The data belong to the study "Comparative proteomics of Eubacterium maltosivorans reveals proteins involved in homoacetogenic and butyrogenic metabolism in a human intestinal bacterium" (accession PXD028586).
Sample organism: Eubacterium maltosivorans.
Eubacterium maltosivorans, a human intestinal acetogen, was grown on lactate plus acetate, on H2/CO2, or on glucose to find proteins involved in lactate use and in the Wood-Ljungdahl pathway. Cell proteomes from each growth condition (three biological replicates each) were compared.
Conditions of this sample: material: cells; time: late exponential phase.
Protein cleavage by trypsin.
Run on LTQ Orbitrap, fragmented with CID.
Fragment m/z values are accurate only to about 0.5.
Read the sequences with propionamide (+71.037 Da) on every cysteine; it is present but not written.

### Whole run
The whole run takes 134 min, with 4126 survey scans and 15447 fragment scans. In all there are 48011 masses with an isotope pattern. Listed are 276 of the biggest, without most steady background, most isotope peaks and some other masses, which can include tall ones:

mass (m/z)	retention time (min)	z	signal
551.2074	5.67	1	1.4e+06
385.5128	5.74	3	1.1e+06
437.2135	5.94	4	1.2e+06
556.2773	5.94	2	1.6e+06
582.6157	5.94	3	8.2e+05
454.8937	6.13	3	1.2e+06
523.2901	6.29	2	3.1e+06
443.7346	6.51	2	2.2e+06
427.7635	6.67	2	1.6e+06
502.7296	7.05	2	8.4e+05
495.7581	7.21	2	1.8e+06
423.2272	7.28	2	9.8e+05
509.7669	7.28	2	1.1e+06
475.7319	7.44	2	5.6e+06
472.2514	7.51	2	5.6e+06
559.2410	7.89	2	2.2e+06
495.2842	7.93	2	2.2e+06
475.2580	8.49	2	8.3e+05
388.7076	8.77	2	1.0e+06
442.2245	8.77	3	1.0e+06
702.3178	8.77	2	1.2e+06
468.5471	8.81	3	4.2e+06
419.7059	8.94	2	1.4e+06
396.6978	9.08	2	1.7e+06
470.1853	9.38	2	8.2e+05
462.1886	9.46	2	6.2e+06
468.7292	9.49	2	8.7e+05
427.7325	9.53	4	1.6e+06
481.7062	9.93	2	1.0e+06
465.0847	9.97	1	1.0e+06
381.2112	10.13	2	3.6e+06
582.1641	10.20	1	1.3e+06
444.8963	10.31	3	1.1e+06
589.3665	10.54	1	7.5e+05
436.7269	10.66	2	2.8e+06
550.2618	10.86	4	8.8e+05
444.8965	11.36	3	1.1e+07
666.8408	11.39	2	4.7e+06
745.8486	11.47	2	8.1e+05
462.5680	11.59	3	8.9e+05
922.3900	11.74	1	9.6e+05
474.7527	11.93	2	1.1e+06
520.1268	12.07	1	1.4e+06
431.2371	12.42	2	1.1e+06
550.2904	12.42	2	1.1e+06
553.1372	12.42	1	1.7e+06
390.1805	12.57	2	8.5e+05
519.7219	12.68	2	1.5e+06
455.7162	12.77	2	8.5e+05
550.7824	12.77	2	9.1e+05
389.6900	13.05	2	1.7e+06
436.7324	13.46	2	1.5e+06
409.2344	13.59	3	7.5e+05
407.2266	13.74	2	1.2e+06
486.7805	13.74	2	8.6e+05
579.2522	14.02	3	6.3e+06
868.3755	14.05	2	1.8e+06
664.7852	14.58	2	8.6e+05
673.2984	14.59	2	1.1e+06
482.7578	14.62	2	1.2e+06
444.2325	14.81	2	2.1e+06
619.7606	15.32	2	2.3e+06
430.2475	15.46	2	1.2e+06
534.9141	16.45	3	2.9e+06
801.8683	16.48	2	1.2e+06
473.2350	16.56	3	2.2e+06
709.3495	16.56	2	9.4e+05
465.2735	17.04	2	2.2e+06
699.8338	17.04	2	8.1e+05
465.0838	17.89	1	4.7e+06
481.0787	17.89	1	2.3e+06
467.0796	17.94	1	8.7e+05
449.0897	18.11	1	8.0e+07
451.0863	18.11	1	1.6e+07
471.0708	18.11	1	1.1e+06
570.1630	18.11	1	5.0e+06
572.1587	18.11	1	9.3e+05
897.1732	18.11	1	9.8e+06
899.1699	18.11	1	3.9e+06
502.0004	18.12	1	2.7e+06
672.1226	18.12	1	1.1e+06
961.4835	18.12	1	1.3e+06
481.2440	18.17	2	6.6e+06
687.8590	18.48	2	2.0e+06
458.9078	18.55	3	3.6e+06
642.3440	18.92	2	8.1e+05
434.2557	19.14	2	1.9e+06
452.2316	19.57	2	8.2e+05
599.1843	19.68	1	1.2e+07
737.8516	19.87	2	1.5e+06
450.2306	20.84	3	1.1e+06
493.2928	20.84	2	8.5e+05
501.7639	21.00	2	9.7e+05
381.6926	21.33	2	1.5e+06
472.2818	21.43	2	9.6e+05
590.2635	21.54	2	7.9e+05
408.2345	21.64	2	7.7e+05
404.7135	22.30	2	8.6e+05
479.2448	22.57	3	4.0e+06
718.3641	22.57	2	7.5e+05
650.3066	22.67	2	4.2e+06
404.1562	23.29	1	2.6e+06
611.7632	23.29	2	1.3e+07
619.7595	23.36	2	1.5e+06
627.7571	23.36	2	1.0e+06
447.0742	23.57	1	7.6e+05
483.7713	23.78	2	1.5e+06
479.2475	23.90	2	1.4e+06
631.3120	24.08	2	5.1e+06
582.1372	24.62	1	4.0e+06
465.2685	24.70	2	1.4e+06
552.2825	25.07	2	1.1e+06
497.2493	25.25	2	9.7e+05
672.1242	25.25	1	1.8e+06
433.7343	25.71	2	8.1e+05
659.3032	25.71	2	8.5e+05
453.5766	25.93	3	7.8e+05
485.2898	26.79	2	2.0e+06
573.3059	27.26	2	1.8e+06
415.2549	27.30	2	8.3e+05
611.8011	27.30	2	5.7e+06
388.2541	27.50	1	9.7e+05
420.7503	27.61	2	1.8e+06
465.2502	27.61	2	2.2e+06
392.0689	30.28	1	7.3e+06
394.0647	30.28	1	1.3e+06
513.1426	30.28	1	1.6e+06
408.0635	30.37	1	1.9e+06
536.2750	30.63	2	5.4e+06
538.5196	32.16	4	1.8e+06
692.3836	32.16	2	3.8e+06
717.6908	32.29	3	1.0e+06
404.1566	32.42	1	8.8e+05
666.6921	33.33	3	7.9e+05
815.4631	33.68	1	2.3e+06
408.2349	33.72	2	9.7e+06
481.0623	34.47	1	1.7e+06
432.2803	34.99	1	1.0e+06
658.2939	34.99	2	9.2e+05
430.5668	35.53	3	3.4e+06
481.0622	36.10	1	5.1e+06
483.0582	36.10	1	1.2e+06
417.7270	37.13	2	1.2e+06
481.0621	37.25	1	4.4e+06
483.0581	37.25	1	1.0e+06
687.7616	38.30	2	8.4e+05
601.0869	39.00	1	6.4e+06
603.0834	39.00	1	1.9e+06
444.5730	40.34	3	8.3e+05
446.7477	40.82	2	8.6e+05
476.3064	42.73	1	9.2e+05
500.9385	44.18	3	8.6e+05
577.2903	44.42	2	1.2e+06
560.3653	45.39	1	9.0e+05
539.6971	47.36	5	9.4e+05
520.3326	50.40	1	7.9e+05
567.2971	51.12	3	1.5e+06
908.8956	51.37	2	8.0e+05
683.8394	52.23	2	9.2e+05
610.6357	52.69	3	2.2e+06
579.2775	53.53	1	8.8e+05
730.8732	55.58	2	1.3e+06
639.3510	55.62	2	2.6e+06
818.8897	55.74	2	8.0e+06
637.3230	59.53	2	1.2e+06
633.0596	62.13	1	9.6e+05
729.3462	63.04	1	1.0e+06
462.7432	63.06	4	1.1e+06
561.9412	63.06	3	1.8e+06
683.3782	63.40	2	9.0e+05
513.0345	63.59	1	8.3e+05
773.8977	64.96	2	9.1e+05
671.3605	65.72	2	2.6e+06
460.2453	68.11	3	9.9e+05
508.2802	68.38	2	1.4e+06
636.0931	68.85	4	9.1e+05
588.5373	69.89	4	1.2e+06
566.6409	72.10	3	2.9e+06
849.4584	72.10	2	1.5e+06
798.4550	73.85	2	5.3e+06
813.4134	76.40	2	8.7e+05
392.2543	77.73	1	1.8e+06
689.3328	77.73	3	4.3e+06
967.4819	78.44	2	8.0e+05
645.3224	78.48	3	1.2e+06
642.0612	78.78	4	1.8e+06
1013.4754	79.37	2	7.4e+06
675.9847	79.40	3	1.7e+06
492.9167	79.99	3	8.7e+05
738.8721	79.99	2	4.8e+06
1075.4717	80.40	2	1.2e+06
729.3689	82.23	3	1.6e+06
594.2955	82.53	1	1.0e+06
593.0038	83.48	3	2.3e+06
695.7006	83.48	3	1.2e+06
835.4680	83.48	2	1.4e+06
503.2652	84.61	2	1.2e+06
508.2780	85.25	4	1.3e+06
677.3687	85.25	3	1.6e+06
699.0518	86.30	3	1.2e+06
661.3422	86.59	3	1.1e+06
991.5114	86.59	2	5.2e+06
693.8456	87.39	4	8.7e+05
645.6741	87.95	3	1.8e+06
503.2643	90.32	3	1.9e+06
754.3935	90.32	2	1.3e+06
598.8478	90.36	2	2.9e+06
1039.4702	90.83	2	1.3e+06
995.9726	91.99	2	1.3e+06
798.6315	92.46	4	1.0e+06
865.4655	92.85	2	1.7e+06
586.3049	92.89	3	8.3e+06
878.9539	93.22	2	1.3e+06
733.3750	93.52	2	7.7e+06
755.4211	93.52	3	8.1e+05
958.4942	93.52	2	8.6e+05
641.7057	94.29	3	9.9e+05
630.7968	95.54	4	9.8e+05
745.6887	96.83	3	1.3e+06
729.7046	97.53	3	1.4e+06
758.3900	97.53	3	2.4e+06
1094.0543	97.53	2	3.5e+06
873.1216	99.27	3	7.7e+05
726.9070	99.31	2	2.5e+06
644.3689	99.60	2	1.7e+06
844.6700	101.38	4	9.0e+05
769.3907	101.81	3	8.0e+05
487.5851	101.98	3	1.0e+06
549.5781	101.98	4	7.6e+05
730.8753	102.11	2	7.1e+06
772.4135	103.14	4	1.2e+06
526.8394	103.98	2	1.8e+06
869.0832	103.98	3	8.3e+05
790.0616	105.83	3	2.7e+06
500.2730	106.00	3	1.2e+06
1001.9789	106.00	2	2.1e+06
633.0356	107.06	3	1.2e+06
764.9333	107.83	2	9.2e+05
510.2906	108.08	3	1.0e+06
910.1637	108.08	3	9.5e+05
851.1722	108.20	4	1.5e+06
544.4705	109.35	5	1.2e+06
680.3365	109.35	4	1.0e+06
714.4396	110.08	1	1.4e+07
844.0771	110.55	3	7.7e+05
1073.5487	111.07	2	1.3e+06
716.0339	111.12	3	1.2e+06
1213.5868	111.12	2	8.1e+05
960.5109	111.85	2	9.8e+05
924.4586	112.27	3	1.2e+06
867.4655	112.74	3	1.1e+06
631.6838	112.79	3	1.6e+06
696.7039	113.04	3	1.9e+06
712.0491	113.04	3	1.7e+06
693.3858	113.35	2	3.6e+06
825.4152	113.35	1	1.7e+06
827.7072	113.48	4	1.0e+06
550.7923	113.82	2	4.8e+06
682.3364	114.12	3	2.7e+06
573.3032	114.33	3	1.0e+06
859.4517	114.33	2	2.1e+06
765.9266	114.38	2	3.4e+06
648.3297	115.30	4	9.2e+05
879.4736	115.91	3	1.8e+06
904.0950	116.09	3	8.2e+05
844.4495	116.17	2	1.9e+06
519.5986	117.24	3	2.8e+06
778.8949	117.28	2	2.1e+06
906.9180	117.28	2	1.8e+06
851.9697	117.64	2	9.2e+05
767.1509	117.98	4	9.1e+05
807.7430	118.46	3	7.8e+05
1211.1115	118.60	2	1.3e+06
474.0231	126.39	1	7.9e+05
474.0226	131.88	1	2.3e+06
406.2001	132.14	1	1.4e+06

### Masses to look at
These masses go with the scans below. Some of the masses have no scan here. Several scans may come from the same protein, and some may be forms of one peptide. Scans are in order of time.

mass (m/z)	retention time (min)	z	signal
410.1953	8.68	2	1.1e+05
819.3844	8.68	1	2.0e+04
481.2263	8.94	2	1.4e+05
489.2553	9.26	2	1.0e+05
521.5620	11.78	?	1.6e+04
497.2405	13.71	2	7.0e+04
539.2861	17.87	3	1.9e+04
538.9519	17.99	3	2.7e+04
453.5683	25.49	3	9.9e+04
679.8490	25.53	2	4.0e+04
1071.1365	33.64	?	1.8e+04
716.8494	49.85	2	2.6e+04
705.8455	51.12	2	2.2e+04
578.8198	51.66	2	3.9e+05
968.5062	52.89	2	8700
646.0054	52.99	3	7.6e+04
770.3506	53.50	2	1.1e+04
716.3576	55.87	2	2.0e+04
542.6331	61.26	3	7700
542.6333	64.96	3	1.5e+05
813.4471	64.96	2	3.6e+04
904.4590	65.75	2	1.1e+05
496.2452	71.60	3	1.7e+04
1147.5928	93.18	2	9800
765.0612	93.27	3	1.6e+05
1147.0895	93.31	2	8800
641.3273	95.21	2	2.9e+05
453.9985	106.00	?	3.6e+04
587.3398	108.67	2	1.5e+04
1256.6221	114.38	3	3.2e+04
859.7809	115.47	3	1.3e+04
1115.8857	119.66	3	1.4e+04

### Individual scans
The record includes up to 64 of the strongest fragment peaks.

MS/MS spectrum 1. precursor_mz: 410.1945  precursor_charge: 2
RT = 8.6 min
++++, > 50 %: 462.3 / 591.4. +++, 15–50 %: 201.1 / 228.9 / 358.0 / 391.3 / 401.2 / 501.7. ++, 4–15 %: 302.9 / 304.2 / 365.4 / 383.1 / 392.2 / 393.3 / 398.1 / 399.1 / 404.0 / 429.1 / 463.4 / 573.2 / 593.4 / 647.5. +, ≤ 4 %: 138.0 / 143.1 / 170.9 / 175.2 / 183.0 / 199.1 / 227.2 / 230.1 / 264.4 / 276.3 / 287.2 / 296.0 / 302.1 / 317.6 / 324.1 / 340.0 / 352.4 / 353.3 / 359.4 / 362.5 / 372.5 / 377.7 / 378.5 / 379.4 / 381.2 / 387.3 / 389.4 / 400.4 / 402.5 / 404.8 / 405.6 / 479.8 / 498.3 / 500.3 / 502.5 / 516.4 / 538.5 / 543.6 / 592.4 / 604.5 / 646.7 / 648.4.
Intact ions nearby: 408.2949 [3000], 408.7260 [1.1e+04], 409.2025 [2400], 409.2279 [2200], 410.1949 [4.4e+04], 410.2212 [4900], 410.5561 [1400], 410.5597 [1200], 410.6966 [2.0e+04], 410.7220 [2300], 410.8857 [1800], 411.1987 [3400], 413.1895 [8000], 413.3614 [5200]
Suggested sequence: DLEASER (firm)
Assignments: {"591.4": "y5", "462.3": "y4", "401.2": "precursor-H2O 2+", "228.9": "b2", "201.1": "a2", "391.3": "y3", "358.0": "b3", "392.2": "y3 isotope", "429.1": "b4", "573.2": "y5-H2O", "463.4": "y4 isotope", "304.2": "y2", "592.4": "y5 isotope", "498.3": "b5-H2O", "175.2": "y1"}

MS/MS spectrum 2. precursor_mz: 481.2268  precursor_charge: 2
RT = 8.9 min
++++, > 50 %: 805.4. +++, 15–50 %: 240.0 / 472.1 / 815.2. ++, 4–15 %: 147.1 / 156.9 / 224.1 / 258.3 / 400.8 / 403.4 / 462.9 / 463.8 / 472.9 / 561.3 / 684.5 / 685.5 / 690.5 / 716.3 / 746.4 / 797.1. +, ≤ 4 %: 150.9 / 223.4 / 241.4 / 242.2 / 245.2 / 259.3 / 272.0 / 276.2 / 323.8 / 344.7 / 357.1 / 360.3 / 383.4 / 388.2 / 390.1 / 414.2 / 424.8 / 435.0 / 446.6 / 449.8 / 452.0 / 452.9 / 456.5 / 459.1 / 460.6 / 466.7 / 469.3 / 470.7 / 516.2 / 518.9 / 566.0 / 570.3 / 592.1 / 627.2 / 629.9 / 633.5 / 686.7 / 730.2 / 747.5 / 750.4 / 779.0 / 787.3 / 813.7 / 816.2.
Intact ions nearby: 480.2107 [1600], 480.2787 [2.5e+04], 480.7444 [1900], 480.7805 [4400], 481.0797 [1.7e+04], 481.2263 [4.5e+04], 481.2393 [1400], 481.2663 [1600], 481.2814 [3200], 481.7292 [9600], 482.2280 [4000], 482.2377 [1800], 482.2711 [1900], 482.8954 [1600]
Suggested sequence: GVDEDEAVK (firm)
Assignments: {"805.4": "y7", "472.1": "precursor-H2O 2+", "815.2": "b8", "690.5": "y6", "156.9": "b2", "224.1": "y4 2+", "561.3": "y5", "716.3": "b7", "147.1": "y1", "272.0": "b3", "816.2": "b8 isotope"}

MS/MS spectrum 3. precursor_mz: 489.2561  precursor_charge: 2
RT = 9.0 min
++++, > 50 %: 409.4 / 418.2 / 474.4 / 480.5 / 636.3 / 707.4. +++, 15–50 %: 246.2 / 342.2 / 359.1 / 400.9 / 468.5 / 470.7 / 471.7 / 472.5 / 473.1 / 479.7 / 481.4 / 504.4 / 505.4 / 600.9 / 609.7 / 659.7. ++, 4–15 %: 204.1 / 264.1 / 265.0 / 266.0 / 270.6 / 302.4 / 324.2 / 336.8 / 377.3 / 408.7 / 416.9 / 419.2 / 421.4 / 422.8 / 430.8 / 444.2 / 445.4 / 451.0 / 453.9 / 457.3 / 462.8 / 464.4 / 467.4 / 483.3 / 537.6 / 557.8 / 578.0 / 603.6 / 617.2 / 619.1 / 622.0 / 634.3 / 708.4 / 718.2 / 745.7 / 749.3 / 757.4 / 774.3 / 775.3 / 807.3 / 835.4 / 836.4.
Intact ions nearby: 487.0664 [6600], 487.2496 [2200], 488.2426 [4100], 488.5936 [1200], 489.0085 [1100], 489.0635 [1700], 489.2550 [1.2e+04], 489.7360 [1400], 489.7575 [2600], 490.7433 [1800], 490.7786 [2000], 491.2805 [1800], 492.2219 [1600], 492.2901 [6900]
Suggested sequence: AAQAYPTAGK (firm)
Assignments: {"480.5": "precursor-H2O 2+", "418.2": "y8 2+", "636.3": "y6", "707.4": "y7", "473.1": "y5", "342.2": "b4", "359.1": "y4-NH3", "708.4": "y7 isotope", "835.4": "y8", "453.9": "y9 2+", "204.1": "y2", "324.2": "b4-H2O", "836.4": "y8 isotope", "757.4": "b8-NH3", "774.3": "b8"}

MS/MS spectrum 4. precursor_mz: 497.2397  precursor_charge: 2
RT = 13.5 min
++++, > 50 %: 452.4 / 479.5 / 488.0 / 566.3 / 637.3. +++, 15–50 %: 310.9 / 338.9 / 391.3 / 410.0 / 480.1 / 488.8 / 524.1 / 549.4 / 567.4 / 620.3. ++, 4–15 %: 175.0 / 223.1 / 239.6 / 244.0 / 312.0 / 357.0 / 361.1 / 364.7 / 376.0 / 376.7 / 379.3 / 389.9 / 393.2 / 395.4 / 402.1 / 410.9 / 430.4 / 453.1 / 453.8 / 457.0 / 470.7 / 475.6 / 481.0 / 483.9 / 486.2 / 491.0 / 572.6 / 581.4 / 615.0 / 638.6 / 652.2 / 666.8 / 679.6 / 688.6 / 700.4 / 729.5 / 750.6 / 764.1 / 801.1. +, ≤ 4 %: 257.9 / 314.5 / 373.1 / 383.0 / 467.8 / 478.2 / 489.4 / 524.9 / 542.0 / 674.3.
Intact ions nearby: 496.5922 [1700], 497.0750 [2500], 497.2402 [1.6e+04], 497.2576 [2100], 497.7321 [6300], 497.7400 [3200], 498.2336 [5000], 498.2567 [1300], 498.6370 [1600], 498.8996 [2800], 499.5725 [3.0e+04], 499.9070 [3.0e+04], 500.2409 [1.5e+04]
Suggested sequence: ENIANGGYR (firm)
Assignments: {"488.0": "precursor-H2O 2+", "452.4": "y4", "566.3": "y5", "637.3": "y6", "620.3": "y6-NH3", "567.4": "y5 isotope", "750.6": "y7", "175.0": "y1", "376.0": "y7 2+", "581.4": "b6-H2O", "244.0": "b2"}

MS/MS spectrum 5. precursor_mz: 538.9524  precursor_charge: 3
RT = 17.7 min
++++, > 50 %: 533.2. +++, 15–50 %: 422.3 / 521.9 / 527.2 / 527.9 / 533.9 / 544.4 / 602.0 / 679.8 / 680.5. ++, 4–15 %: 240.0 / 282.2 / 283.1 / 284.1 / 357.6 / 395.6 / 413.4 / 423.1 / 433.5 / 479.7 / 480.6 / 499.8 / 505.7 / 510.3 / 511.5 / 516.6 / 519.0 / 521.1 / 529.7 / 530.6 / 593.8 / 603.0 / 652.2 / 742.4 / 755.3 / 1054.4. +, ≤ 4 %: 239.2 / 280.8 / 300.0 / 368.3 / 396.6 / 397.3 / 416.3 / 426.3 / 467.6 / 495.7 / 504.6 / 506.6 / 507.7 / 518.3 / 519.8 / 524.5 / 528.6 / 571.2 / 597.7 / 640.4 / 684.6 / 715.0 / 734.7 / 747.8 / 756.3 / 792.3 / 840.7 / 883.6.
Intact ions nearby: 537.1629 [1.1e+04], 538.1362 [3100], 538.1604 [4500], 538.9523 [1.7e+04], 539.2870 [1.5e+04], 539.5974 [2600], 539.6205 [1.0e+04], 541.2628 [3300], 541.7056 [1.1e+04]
Suggested sequence: QKGVDEDEAVKQIR (firm)
Assignments: {"533.2": "precursor-H2O 3+", "602.0": "y10 2+", "679.8": "y12 2+", "422.3": "y7 2+", "527.2": "b10-H2O 2+ or y4-NH3", "544.4": "y4", "413.4": "b4 or y7-H2O 2+", "282.2": "y7 3+", "510.3": "b5-H2O", "416.3": "y3", "239.2": "b2-H2O"}

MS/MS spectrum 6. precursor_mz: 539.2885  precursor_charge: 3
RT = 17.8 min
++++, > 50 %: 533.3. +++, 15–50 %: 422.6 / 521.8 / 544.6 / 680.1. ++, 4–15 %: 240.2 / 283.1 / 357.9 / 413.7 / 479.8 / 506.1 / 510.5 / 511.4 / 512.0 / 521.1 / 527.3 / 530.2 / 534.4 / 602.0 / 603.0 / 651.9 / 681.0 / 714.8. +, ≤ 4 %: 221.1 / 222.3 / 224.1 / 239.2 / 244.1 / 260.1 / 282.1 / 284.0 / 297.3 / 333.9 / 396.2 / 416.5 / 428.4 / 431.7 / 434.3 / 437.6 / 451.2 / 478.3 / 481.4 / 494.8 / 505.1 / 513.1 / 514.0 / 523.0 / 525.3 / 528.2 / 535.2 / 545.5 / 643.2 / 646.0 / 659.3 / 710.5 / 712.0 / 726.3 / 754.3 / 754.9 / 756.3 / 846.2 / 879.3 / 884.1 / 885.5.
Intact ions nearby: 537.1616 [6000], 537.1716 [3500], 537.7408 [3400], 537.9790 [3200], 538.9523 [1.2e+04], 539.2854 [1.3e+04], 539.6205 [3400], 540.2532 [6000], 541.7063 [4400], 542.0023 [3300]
Suggested sequence: QKGVDEDEAVKQIR picked at isotope +1 (firm)
Assignments: {"533.3": "precursor-H2O 3+", "680.1": "y12 2+", "544.6": "y4 or y9 2+", "422.6": "y7 2+", "602.0": "y10 2+", "413.7": "b4 or y7-H2O 2+", "714.8": "y6", "416.5": "y3"}

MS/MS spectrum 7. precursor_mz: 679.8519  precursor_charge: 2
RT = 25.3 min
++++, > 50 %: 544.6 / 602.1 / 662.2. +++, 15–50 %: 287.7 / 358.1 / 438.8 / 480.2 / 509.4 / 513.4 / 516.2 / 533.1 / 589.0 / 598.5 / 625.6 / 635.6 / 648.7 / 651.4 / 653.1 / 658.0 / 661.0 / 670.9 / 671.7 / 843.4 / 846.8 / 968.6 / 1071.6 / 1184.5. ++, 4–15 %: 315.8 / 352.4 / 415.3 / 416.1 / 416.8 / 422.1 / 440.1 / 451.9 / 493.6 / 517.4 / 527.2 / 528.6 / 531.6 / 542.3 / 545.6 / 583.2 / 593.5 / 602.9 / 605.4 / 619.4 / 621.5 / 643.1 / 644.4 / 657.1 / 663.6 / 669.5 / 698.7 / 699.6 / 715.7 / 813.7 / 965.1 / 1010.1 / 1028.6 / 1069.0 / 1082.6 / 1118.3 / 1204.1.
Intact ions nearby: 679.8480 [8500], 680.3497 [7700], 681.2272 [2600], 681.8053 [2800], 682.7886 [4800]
Suggested sequence: GVDEDEAVKQIR (firm)
Assignments: {"544.6": "y9 2+ or y4", "602.1": "y10 2+", "843.4": "y7", "670.9": "precursor-H2O 2+", "1184.5": "b11", "1071.6": "b10", "516.2": "b5", "651.4": "y11 2+"}

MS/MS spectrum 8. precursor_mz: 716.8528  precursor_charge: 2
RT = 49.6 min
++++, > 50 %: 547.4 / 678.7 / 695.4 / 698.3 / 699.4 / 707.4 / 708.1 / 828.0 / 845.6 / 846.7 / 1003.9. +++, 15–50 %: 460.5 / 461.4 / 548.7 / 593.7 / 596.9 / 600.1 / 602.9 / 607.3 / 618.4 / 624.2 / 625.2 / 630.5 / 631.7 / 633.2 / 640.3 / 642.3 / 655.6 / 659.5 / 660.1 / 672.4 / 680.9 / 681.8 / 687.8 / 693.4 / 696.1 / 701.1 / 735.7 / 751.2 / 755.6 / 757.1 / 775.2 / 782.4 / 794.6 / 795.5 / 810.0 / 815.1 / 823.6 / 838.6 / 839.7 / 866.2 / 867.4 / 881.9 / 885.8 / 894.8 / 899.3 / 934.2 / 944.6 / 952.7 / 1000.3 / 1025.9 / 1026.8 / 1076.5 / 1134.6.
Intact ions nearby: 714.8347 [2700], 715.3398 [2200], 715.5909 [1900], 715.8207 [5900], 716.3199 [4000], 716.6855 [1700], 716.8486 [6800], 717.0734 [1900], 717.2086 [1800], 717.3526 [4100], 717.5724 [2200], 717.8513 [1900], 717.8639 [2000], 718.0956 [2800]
Suggested sequence: DLQN(+0.98)GLIATEDSR (good)
Assignments: {"708.1": "precursor-H2O 2+", "1076.5": "y10", "642.3": "b6", "607.3": "y5", "602.9": "y11 2+", "755.6": "b7", "659.5": "y12 2+", "624.2": "b6-H2O"}

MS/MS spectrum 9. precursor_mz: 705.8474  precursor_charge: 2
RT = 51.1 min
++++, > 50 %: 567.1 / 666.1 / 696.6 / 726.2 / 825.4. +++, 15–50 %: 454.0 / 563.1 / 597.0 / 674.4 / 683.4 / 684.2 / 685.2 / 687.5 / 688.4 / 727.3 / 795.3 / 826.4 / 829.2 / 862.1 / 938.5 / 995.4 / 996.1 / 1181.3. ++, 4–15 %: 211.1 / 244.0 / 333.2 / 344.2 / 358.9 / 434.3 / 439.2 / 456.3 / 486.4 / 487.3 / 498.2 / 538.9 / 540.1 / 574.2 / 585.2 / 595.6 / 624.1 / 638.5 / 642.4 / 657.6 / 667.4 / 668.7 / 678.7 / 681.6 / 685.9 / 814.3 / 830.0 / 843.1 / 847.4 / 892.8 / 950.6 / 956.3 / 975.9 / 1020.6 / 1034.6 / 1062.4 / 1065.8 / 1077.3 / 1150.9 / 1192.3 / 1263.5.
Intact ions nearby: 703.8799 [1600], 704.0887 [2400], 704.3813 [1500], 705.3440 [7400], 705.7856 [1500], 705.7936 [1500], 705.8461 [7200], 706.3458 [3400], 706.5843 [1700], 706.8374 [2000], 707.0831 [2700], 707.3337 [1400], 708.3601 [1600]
Suggested sequence: EVDAGLVYETDAK picked at isotope +1 (firm)
Assignments: {"726.2": "y6", "666.1": "b7-H2O", "825.4": "y7", "567.1": "b6-H2O", "696.6": "precursor-H2O 2+", "995.4": "y9", "829.2": "b8-H2O", "826.4": "y7 isotope", "684.2": "b7", "1181.3": "y11", "727.3": "y6 isotope", "454.0": "b5-H2O", "563.1": "y5", "938.5": "y8", "830.0": "b8-H2O isotope", "1192.3": "b11", "498.2": "y9 2+", "847.4": "b8", "434.3": "y4", "1263.5": "b12", "344.2": "b3", "1077.3": "b10", "211.1": "b2-H2O", "333.2": "y3", "585.2": "b6"}

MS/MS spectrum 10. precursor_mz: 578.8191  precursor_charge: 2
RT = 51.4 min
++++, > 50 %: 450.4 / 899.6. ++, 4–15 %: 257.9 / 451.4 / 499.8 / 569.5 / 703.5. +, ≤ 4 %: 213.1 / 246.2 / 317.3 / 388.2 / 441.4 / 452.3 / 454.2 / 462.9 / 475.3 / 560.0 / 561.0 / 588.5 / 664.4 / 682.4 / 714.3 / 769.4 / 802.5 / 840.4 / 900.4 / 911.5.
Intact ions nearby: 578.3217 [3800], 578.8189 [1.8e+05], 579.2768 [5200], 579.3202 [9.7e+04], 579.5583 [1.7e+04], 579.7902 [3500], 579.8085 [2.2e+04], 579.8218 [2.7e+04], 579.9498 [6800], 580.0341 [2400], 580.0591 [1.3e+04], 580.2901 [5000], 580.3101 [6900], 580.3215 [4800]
Suggested sequence: TGVPVDLSAAAR (firm)
Assignments: {"450.4": "y9 2+", "899.6": "y9", "257.9": "b3", "703.5": "y7", "499.8": "y10 2+", "569.5": "b6", "588.5": "y6", "475.3": "y5", "802.5": "y8", "900.4": "y9 isotope", "246.2": "y2"}

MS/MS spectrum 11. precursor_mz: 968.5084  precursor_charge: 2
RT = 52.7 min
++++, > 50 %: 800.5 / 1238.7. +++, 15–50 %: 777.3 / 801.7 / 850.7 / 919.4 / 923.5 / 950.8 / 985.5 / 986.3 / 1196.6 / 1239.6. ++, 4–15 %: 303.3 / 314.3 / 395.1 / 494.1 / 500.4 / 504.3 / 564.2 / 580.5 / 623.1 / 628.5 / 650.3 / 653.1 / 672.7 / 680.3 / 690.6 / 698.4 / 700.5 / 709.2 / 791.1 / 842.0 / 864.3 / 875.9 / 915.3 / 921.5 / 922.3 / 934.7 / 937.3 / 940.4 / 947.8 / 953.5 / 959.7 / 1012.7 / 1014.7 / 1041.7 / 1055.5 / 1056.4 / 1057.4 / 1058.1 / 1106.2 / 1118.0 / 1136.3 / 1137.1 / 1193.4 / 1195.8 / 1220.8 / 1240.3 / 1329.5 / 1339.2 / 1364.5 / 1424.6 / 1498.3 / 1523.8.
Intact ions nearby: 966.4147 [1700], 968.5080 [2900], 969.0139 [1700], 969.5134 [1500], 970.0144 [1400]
Suggested sequence: VSPEVSVPEPDPAETVRK (firm)
Assignments: {"1238.7": "y11", "800.5": "y7", "1239.6": "y11 isotope", "919.4": "y17 2+", "777.3": "b8-H2O", "875.9": "y16 2+", "915.3": "y8", "959.7": "precursor-H2O 2+", "1012.7": "y9", "680.3": "b7-H2O", "395.1": "b4-H2O", "1523.8": "y14", "1424.6": "y13", "698.4": "b7", "303.3": "y2", "1220.8": "y11-H2O"}

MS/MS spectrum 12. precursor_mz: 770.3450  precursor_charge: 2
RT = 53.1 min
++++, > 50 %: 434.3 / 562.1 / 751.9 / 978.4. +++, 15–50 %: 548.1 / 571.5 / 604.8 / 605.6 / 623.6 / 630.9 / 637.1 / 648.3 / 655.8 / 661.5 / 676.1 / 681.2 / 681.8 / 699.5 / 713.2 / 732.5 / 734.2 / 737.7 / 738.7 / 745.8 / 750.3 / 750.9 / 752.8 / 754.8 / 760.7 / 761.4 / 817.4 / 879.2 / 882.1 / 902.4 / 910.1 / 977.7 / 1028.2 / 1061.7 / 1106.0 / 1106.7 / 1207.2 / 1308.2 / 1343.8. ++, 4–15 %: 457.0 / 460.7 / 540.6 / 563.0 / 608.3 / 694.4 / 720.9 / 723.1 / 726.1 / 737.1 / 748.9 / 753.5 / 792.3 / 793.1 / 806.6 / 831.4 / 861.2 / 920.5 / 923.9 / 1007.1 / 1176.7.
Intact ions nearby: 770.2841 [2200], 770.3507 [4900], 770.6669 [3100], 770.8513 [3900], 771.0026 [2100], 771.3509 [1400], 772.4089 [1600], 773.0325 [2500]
Suggested sequence: DESFEDGVVQTTGR (firm)
Assignments: {"562.1": "y5", "434.3": "y4", "978.4": "b9", "661.5": "y6", "761.4": "precursor-H2O 2+", "713.2": "y13 2+", "648.3": "y12 2+", "879.2": "b8", "604.8": "y11 2+", "817.4": "y8", "563.0": "y5 isotope", "608.3": "b5", "723.1": "b6"}

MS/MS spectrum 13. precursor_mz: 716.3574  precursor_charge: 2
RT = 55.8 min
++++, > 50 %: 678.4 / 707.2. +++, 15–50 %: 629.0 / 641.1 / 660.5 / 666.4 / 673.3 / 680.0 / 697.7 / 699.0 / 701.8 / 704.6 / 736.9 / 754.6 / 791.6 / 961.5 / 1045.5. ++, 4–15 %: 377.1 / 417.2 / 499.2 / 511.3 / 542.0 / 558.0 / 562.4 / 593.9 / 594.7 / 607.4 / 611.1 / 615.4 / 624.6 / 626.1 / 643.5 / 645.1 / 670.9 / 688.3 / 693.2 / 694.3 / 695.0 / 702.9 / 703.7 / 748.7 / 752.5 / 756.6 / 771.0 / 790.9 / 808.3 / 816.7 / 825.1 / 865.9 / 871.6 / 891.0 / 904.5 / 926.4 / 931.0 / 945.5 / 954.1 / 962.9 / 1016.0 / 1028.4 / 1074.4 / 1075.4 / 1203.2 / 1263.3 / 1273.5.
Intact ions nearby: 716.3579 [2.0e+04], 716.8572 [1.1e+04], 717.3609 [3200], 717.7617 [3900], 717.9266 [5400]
Suggested sequence: DLQNGLIATEDSR (firm)
Assignments: {"678.4": "y6", "707.2": "precursor-H2O 2+", "791.6": "y7", "754.6": "b7", "961.5": "y9", "1075.4": "y10", "607.4": "y5", "511.3": "b5-NH3", "904.5": "y8", "926.4": "b9", "377.1": "y3"}

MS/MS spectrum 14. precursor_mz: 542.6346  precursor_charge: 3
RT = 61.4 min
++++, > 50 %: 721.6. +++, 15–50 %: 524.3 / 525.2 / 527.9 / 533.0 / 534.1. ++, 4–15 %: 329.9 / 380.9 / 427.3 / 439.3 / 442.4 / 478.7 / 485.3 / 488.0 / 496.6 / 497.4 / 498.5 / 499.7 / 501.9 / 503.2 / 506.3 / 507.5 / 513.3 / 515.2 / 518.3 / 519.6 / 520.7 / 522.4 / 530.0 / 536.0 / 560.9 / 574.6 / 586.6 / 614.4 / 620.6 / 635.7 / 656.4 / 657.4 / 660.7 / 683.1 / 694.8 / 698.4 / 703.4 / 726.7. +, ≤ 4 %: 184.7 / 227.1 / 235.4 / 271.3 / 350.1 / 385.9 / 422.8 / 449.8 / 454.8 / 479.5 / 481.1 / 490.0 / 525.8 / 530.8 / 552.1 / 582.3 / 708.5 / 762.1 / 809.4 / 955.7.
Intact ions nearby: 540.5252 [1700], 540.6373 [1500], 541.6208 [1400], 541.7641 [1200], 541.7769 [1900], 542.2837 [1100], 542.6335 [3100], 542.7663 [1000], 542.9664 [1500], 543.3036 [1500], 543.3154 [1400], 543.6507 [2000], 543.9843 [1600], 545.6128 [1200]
Suggested sequence: ALGADGLLTVSGSHTVK (fair)
Assignments: {"721.6": "y15 2+", "485.3": "b6", "657.4": "y13 2+"}

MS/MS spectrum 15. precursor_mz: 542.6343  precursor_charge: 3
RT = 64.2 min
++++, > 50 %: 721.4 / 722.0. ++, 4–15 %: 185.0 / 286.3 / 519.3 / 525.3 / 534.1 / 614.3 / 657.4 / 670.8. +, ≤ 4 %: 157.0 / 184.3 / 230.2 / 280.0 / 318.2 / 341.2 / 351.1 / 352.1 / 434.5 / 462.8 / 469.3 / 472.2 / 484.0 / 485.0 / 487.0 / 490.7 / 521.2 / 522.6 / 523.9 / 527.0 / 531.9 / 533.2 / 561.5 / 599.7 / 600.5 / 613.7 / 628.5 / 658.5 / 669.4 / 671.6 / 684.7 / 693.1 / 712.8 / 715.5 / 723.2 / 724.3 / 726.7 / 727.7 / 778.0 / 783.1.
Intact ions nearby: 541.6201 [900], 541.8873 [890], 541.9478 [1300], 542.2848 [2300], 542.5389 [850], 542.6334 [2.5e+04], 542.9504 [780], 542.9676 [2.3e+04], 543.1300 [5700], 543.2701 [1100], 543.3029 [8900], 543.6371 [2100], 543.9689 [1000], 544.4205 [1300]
Suggested sequence: ALGADGLLTVSGSHTVK (firm)
Assignments: {"721.4": "y15 2+", "657.4": "y13 2+", "185.0": "b2", "484.0": "y4", "778.0": "y16 2+"}

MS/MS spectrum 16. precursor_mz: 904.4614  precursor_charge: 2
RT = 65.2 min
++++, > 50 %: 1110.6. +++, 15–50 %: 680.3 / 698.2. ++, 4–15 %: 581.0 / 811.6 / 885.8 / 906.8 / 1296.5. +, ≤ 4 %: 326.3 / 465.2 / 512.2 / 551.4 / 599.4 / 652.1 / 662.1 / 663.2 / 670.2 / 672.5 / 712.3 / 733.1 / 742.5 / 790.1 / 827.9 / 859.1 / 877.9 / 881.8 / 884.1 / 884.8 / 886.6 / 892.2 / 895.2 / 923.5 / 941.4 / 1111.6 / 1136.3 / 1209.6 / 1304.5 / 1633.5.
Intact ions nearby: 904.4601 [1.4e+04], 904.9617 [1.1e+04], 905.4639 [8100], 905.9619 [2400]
Against scan 11, this peptide measures about 128.09 Da lighter. The peaks in common include scan 11's b7. Shifted by that mass, divided by the ion's charge: scan 11's y7 to 672.5 (y6 here), y11 to 1110.6 (y10 here), y13 to 1296.5 (y12 here), y16 2+ to 811.6 (y15 2+ here).
Suggested sequence: VSPEVSVPEPDPAETVR (firm)
Assignments: {"1110.6": "y10", "698.2": "b7", "680.3": "b7-H2O", "811.6": "y15 2+", "1296.5": "y12", "581.0": "b6-H2O", "512.2": "b5", "1209.6": "y11", "672.5": "y6", "670.2": "a7", "1111.6": "y10 isotope", "1633.5": "b16"}

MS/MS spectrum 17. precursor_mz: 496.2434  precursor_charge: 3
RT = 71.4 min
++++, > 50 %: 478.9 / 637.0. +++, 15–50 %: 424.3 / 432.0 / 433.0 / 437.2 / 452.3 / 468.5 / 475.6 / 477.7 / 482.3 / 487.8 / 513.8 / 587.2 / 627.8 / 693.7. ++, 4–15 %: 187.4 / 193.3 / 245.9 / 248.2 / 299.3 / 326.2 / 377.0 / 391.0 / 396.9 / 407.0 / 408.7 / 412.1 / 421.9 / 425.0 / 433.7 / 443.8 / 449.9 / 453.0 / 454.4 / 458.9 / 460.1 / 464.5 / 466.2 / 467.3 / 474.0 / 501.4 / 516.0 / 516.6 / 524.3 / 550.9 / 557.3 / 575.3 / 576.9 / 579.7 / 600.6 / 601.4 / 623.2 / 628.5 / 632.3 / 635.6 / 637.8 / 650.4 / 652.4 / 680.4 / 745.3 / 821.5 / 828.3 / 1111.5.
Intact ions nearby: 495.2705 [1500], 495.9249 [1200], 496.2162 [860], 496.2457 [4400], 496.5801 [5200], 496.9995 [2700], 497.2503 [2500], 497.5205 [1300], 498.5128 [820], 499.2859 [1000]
Suggested sequence: TLEHYYGVFETK (firm)
Assignments: {"637.0": "y10 2+", "433.0": "b7 2+", "627.8": "y10-H2O 2+", "693.7": "y11 2+", "482.3": "b8 2+", "524.3": "y4", "680.4": "y6", "623.2": "y5", "377.0": "y3", "248.2": "y2", "326.2": "b3-H2O"}

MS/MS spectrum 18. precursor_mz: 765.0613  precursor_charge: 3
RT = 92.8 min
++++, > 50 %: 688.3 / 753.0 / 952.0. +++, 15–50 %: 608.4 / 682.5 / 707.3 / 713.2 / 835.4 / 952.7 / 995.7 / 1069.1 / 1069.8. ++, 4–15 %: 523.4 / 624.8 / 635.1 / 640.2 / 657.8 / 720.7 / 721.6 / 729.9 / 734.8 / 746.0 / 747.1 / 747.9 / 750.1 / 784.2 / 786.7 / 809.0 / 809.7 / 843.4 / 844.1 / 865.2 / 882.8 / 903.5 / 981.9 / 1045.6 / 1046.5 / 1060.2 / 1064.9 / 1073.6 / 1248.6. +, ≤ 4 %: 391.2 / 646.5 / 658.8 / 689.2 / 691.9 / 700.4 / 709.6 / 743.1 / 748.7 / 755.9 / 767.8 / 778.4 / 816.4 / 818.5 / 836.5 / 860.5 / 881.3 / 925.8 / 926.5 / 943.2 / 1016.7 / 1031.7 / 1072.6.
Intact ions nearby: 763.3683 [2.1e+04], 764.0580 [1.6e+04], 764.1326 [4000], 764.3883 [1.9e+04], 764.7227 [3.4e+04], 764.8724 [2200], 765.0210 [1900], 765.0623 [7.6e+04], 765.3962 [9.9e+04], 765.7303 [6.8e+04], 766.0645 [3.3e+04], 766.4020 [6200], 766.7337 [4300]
Suggested sequence: GVFSPSSTIKDEPINIGGYSPK (firm)
Assignments: {"952.0": "y18 2+", "713.2": "y20 3+", "1069.1": "y20 2+", "995.7": "y19 2+", "608.4": "y6", "835.4": "y8", "843.4": "b16 2+", "523.4": "y10 2+", "729.9": "b14 2+", "1045.6": "y10", "624.8": "b12 2+", "1248.6": "b12", "1046.5": "y10 isotope", "903.5": "y17 2+", "709.6": "y13 2+", "816.4": "y15 2+", "391.2": "b4", "836.5": "y8 isotope"}

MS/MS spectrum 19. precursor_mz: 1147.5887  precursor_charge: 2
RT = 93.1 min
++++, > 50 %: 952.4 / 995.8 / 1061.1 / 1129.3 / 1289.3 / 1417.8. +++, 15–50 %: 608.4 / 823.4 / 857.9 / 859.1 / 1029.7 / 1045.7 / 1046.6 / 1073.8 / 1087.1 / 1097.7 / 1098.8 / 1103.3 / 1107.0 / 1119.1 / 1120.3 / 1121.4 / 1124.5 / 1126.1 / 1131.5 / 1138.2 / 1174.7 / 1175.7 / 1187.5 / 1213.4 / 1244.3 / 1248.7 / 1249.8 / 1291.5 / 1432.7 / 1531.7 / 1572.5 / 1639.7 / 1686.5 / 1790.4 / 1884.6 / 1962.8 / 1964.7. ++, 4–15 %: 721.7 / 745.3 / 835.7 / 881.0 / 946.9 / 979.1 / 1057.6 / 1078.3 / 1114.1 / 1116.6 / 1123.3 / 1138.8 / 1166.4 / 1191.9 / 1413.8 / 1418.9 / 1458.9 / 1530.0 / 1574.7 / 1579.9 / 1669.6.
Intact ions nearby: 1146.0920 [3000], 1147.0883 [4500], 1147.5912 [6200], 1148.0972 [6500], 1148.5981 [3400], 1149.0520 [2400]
Suggested sequence: GVFSPSSTIKDEPINIGGYSPK picked at isotope +1 (firm)
Assignments: {"1417.8": "y13", "952.4": "y18 2+", "995.8": "y19 2+", "1248.7": "b12", "1174.7": "y11", "1045.7": "y10", "1249.8": "b12 isotope", "608.4": "y6", "1138.2": "precursor-H2O 2+", "1175.7": "y11 isotope", "1046.6": "y10 isotope", "1458.9": "b14", "745.3": "b8-H2O", "1418.9": "y13 isotope"}

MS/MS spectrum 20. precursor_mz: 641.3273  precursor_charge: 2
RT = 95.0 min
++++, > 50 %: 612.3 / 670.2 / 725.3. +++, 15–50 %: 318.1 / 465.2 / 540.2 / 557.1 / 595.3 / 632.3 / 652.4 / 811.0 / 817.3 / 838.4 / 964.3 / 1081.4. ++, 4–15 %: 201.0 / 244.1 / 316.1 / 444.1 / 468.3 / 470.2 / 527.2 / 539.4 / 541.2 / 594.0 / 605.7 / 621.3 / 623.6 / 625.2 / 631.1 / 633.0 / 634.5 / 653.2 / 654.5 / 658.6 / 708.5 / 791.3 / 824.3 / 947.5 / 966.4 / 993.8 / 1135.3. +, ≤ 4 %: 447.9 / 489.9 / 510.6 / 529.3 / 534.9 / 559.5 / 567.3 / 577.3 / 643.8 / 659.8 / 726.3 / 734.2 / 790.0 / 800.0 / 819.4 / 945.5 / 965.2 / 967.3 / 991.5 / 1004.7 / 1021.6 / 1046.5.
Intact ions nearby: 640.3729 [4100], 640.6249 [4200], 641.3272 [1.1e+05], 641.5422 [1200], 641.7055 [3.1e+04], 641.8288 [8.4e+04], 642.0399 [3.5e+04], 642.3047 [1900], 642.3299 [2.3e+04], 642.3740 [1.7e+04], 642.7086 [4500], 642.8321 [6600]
Suggested sequence: AEDQLIFFGNK (firm)
Assignments: {"612.3": "y5", "670.2": "b6", "725.3": "y6", "817.3": "b7", "465.2": "y4", "964.3": "b8", "557.1": "b5", "632.3": "precursor-H2O 2+", "838.4": "y7", "1081.4": "y9", "595.3": "y5-NH3", "540.2": "b5-NH3", "652.4": "b6-H2O", "318.1": "y3", "539.4": "b5-H2O", "1135.3": "b10", "966.4": "y8", "316.1": "b3", "244.1": "y2-NH3", "444.1": "b4", "605.7": "y10 2+", "201.0": "b2", "947.5": "b8-NH3", "726.3": "y6 isotope", "967.3": "y8 isotope", "965.2": "b8 isotope", "1021.6": "b9"}

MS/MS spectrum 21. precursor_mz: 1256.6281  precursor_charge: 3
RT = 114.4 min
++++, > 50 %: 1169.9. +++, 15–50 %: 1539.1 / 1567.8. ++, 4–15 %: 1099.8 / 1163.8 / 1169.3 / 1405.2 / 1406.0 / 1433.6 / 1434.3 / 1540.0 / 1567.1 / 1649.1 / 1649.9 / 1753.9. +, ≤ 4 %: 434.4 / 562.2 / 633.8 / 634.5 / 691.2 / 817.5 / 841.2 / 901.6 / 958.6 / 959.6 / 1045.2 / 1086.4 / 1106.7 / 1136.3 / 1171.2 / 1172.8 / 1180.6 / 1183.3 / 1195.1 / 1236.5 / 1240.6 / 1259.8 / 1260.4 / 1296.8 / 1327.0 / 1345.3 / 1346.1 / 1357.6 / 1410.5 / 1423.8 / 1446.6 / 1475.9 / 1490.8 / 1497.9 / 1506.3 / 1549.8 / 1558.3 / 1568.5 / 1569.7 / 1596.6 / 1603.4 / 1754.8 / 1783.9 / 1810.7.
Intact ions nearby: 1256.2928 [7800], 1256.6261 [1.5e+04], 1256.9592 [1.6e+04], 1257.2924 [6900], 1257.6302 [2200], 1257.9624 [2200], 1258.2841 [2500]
Suggested sequence: FLPLYGPLGPGAQSVVVDSSDKDESFEDGVVQTTGR picked at isotope +1 (good)
Assignments: {"1169.9": "y34 3+", "1539.1": "y30 2+", "1567.1": "y31 2+", "1649.1": "y32 2+", "1433.6": "y28 2+", "1099.8": "y32 3+", "1405.2": "y27 2+", "1753.9": "y34 2+", "1603.4": "b31 2+", "817.5": "y8", "1045.2": "y31 3+", "1810.7": "y35 2+"}

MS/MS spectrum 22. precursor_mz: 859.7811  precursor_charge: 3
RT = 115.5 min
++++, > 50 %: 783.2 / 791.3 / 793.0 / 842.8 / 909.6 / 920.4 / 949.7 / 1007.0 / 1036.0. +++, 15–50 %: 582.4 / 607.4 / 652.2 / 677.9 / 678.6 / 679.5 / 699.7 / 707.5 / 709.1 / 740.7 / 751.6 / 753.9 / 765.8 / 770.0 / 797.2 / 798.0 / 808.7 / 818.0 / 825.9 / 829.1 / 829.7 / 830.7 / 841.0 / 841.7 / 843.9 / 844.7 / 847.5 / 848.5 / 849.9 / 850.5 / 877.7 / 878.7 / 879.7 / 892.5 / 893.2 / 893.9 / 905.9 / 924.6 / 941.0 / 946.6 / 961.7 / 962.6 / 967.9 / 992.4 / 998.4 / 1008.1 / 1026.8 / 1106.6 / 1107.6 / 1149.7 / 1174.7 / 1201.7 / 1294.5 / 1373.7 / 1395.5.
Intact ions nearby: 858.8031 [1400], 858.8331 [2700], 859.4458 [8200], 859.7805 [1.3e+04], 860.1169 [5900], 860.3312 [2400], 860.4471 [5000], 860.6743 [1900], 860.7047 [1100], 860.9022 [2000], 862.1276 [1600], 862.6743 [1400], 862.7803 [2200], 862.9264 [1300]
Suggested sequence: TYVSLDQIPKDLQNGLIATEDSR picked at isotope +1 (firm)
Assignments: {"949.7": "y17 2+", "920.4": "b8", "1036.0": "b19 2+", "1007.0": "y18 2+", "791.3": "y7", "808.7": "b14 2+", "751.6": "b13 2+", "829.1": "y15 2+", "607.4": "y5", "825.9": "y22 3+", "961.7": "y9", "893.9": "b16 2+", "1373.7": "b12", "892.5": "a8", "1107.6": "y20 2+", "1201.7": "b22 2+"}

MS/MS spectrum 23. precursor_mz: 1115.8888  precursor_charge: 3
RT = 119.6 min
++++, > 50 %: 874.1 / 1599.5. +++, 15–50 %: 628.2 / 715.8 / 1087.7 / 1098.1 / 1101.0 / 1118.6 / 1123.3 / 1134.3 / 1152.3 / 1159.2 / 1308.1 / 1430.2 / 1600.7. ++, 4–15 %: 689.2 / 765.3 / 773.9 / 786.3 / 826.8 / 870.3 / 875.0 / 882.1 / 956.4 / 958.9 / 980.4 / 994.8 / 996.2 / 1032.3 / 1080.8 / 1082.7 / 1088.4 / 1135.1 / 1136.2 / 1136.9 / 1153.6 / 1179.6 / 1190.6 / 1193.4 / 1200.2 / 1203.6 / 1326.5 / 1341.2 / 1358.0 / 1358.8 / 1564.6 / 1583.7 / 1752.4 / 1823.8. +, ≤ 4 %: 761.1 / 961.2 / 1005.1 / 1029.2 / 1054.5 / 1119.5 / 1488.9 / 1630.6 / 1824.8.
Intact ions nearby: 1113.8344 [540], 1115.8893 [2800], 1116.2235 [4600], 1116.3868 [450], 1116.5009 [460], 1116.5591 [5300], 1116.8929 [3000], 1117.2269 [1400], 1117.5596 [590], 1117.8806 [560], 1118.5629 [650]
Suggested sequence: NVSDLNLAESAMLAGLPQAPSAYAPNANFEAAK (good)
Assignments: {"874.1": "y17 2+", "1152.3": "y23 2+", "1032.3": "y10", "1564.6": "b31 2+", "994.8": "y20 2+", "956.4": "b9", "958.9": "y19 2+", "961.2": "y9"}

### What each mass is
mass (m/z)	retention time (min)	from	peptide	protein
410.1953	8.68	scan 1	DLEASER	Type 1 encapsulin shell protein (A0A4P9CB05)
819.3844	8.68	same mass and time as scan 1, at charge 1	DLEASER	Type 1 encapsulin shell protein (A0A4P9CB05)
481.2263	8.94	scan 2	GVDEDEAVK	Penicillin-binding protein 1A (A0A4P9CC83)
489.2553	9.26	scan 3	AAQAYPTAGK	Penicillin-binding protein 1A (A0A4P9CC83)
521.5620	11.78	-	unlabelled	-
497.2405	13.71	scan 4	ENIANGGYR	Penicillin-binding protein 1A (A0A4P9CC83)
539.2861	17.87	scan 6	QKGVDEDEAVKQIR picked at isotope +1	Penicillin-binding protein 1A (A0A4P9CC83)
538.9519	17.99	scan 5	QKGVDEDEAVKQIR	Penicillin-binding protein 1A (A0A4P9CC83)
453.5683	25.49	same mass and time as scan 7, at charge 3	GVDEDEAVKQIR	Penicillin-binding protein 1A (A0A4P9CC83)
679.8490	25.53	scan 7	GVDEDEAVKQIR	Penicillin-binding protein 1A (A0A4P9CC83)
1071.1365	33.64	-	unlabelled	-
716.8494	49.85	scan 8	DLQN(+0.98)GLIATEDSR	Penicillin-binding protein 1A (A0A4P9CC83)
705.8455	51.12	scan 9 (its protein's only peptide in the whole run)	EVDAGLVYETDAK picked at isotope +1	modA (rests on one peptide)
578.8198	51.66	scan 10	TGVPVDLSAAAR	Type 1 encapsulin shell protein (A0A4P9CB05)
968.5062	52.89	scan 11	VSPEVSVPEPDPAETVRK	brnQ
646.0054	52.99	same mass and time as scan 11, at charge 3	VSPEVSVPEPDPAETVRK	brnQ
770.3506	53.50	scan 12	DESFEDGVVQTTGR	Type 1 encapsulin shell protein (A0A4P9CB05)
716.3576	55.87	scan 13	DLQNGLIATEDSR	Penicillin-binding protein 1A (A0A4P9CC83)
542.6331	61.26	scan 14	ALGADGLLTVSGSHTVK (uncertain)	Type 1 encapsulin shell protein (A0A4P9CB05), if the peptide is right
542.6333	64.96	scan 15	ALGADGLLTVSGSHTVK	Type 1 encapsulin shell protein (A0A4P9CB05)
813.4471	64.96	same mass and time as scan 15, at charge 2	ALGADGLLTVSGSHTVK	Type 1 encapsulin shell protein (A0A4P9CB05)
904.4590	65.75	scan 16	VSPEVSVPEPDPAETVR	brnQ
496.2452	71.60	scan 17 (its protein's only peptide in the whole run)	TLEHYYGVFETK	Class II fructose-bisphosphate aldolase (A0A2A5TGE2) (rests on one peptide)
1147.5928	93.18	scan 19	GVFSPSSTIKDEPINIGGYSPK picked at isotope +1	Penicillin-binding protein 1A (A0A4P9CC83)
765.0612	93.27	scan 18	GVFSPSSTIKDEPINIGGYSPK	Penicillin-binding protein 1A (A0A4P9CC83)
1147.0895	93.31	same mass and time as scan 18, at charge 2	GVFSPSSTIKDEPINIGGYSPK	Penicillin-binding protein 1A (A0A4P9CC83)
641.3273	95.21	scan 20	AEDQLIFFGNK	Type 1 encapsulin shell protein (A0A4P9CB05)
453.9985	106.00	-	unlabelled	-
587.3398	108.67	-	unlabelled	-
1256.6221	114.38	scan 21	FLPLYGPLGPGAQSVVVDSSDKDESFEDGVVQTTGR picked at isotope +1	Type 1 encapsulin shell protein (A0A4P9CB05)
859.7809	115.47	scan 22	TYVSLDQIPKDLQNGLIATEDSR picked at isotope +1	Penicillin-binding protein 1A (A0A4P9CC83)
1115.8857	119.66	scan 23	NVSDLNLAESAMLAGLPQAPSAYAPNANFEAAK	Penicillin-binding protein 1A (A0A4P9CC83)

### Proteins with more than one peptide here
- Scans 1, 10, 12, 15, 20 and 21: 6 peptides of Type 1 encapsulin shell protein (CPZ25_011885, A0A4P9CB05). These scans cover residues 36-71, 89-107 and 115-142 of its 269 residues. Scan 14 may belong here too.
- Scans 2, 3, 4, 5, 6, 7, 8, 13, 18, 19, 22 and 23: 9 peptides of Penicillin-binding protein 1A (CPZ25_019025, A0A4P9CC83). These scans cover residues 88-110, 215-247, 316-338, 418-439 and 586-595 of its 723 residues.
- Scans 11 and 16: 2 peptides of Branched-chain amino acid transport system carrier protein (brnQ, A0A4P9CEM7). These scans cover residues 424-441 of its 444 residues.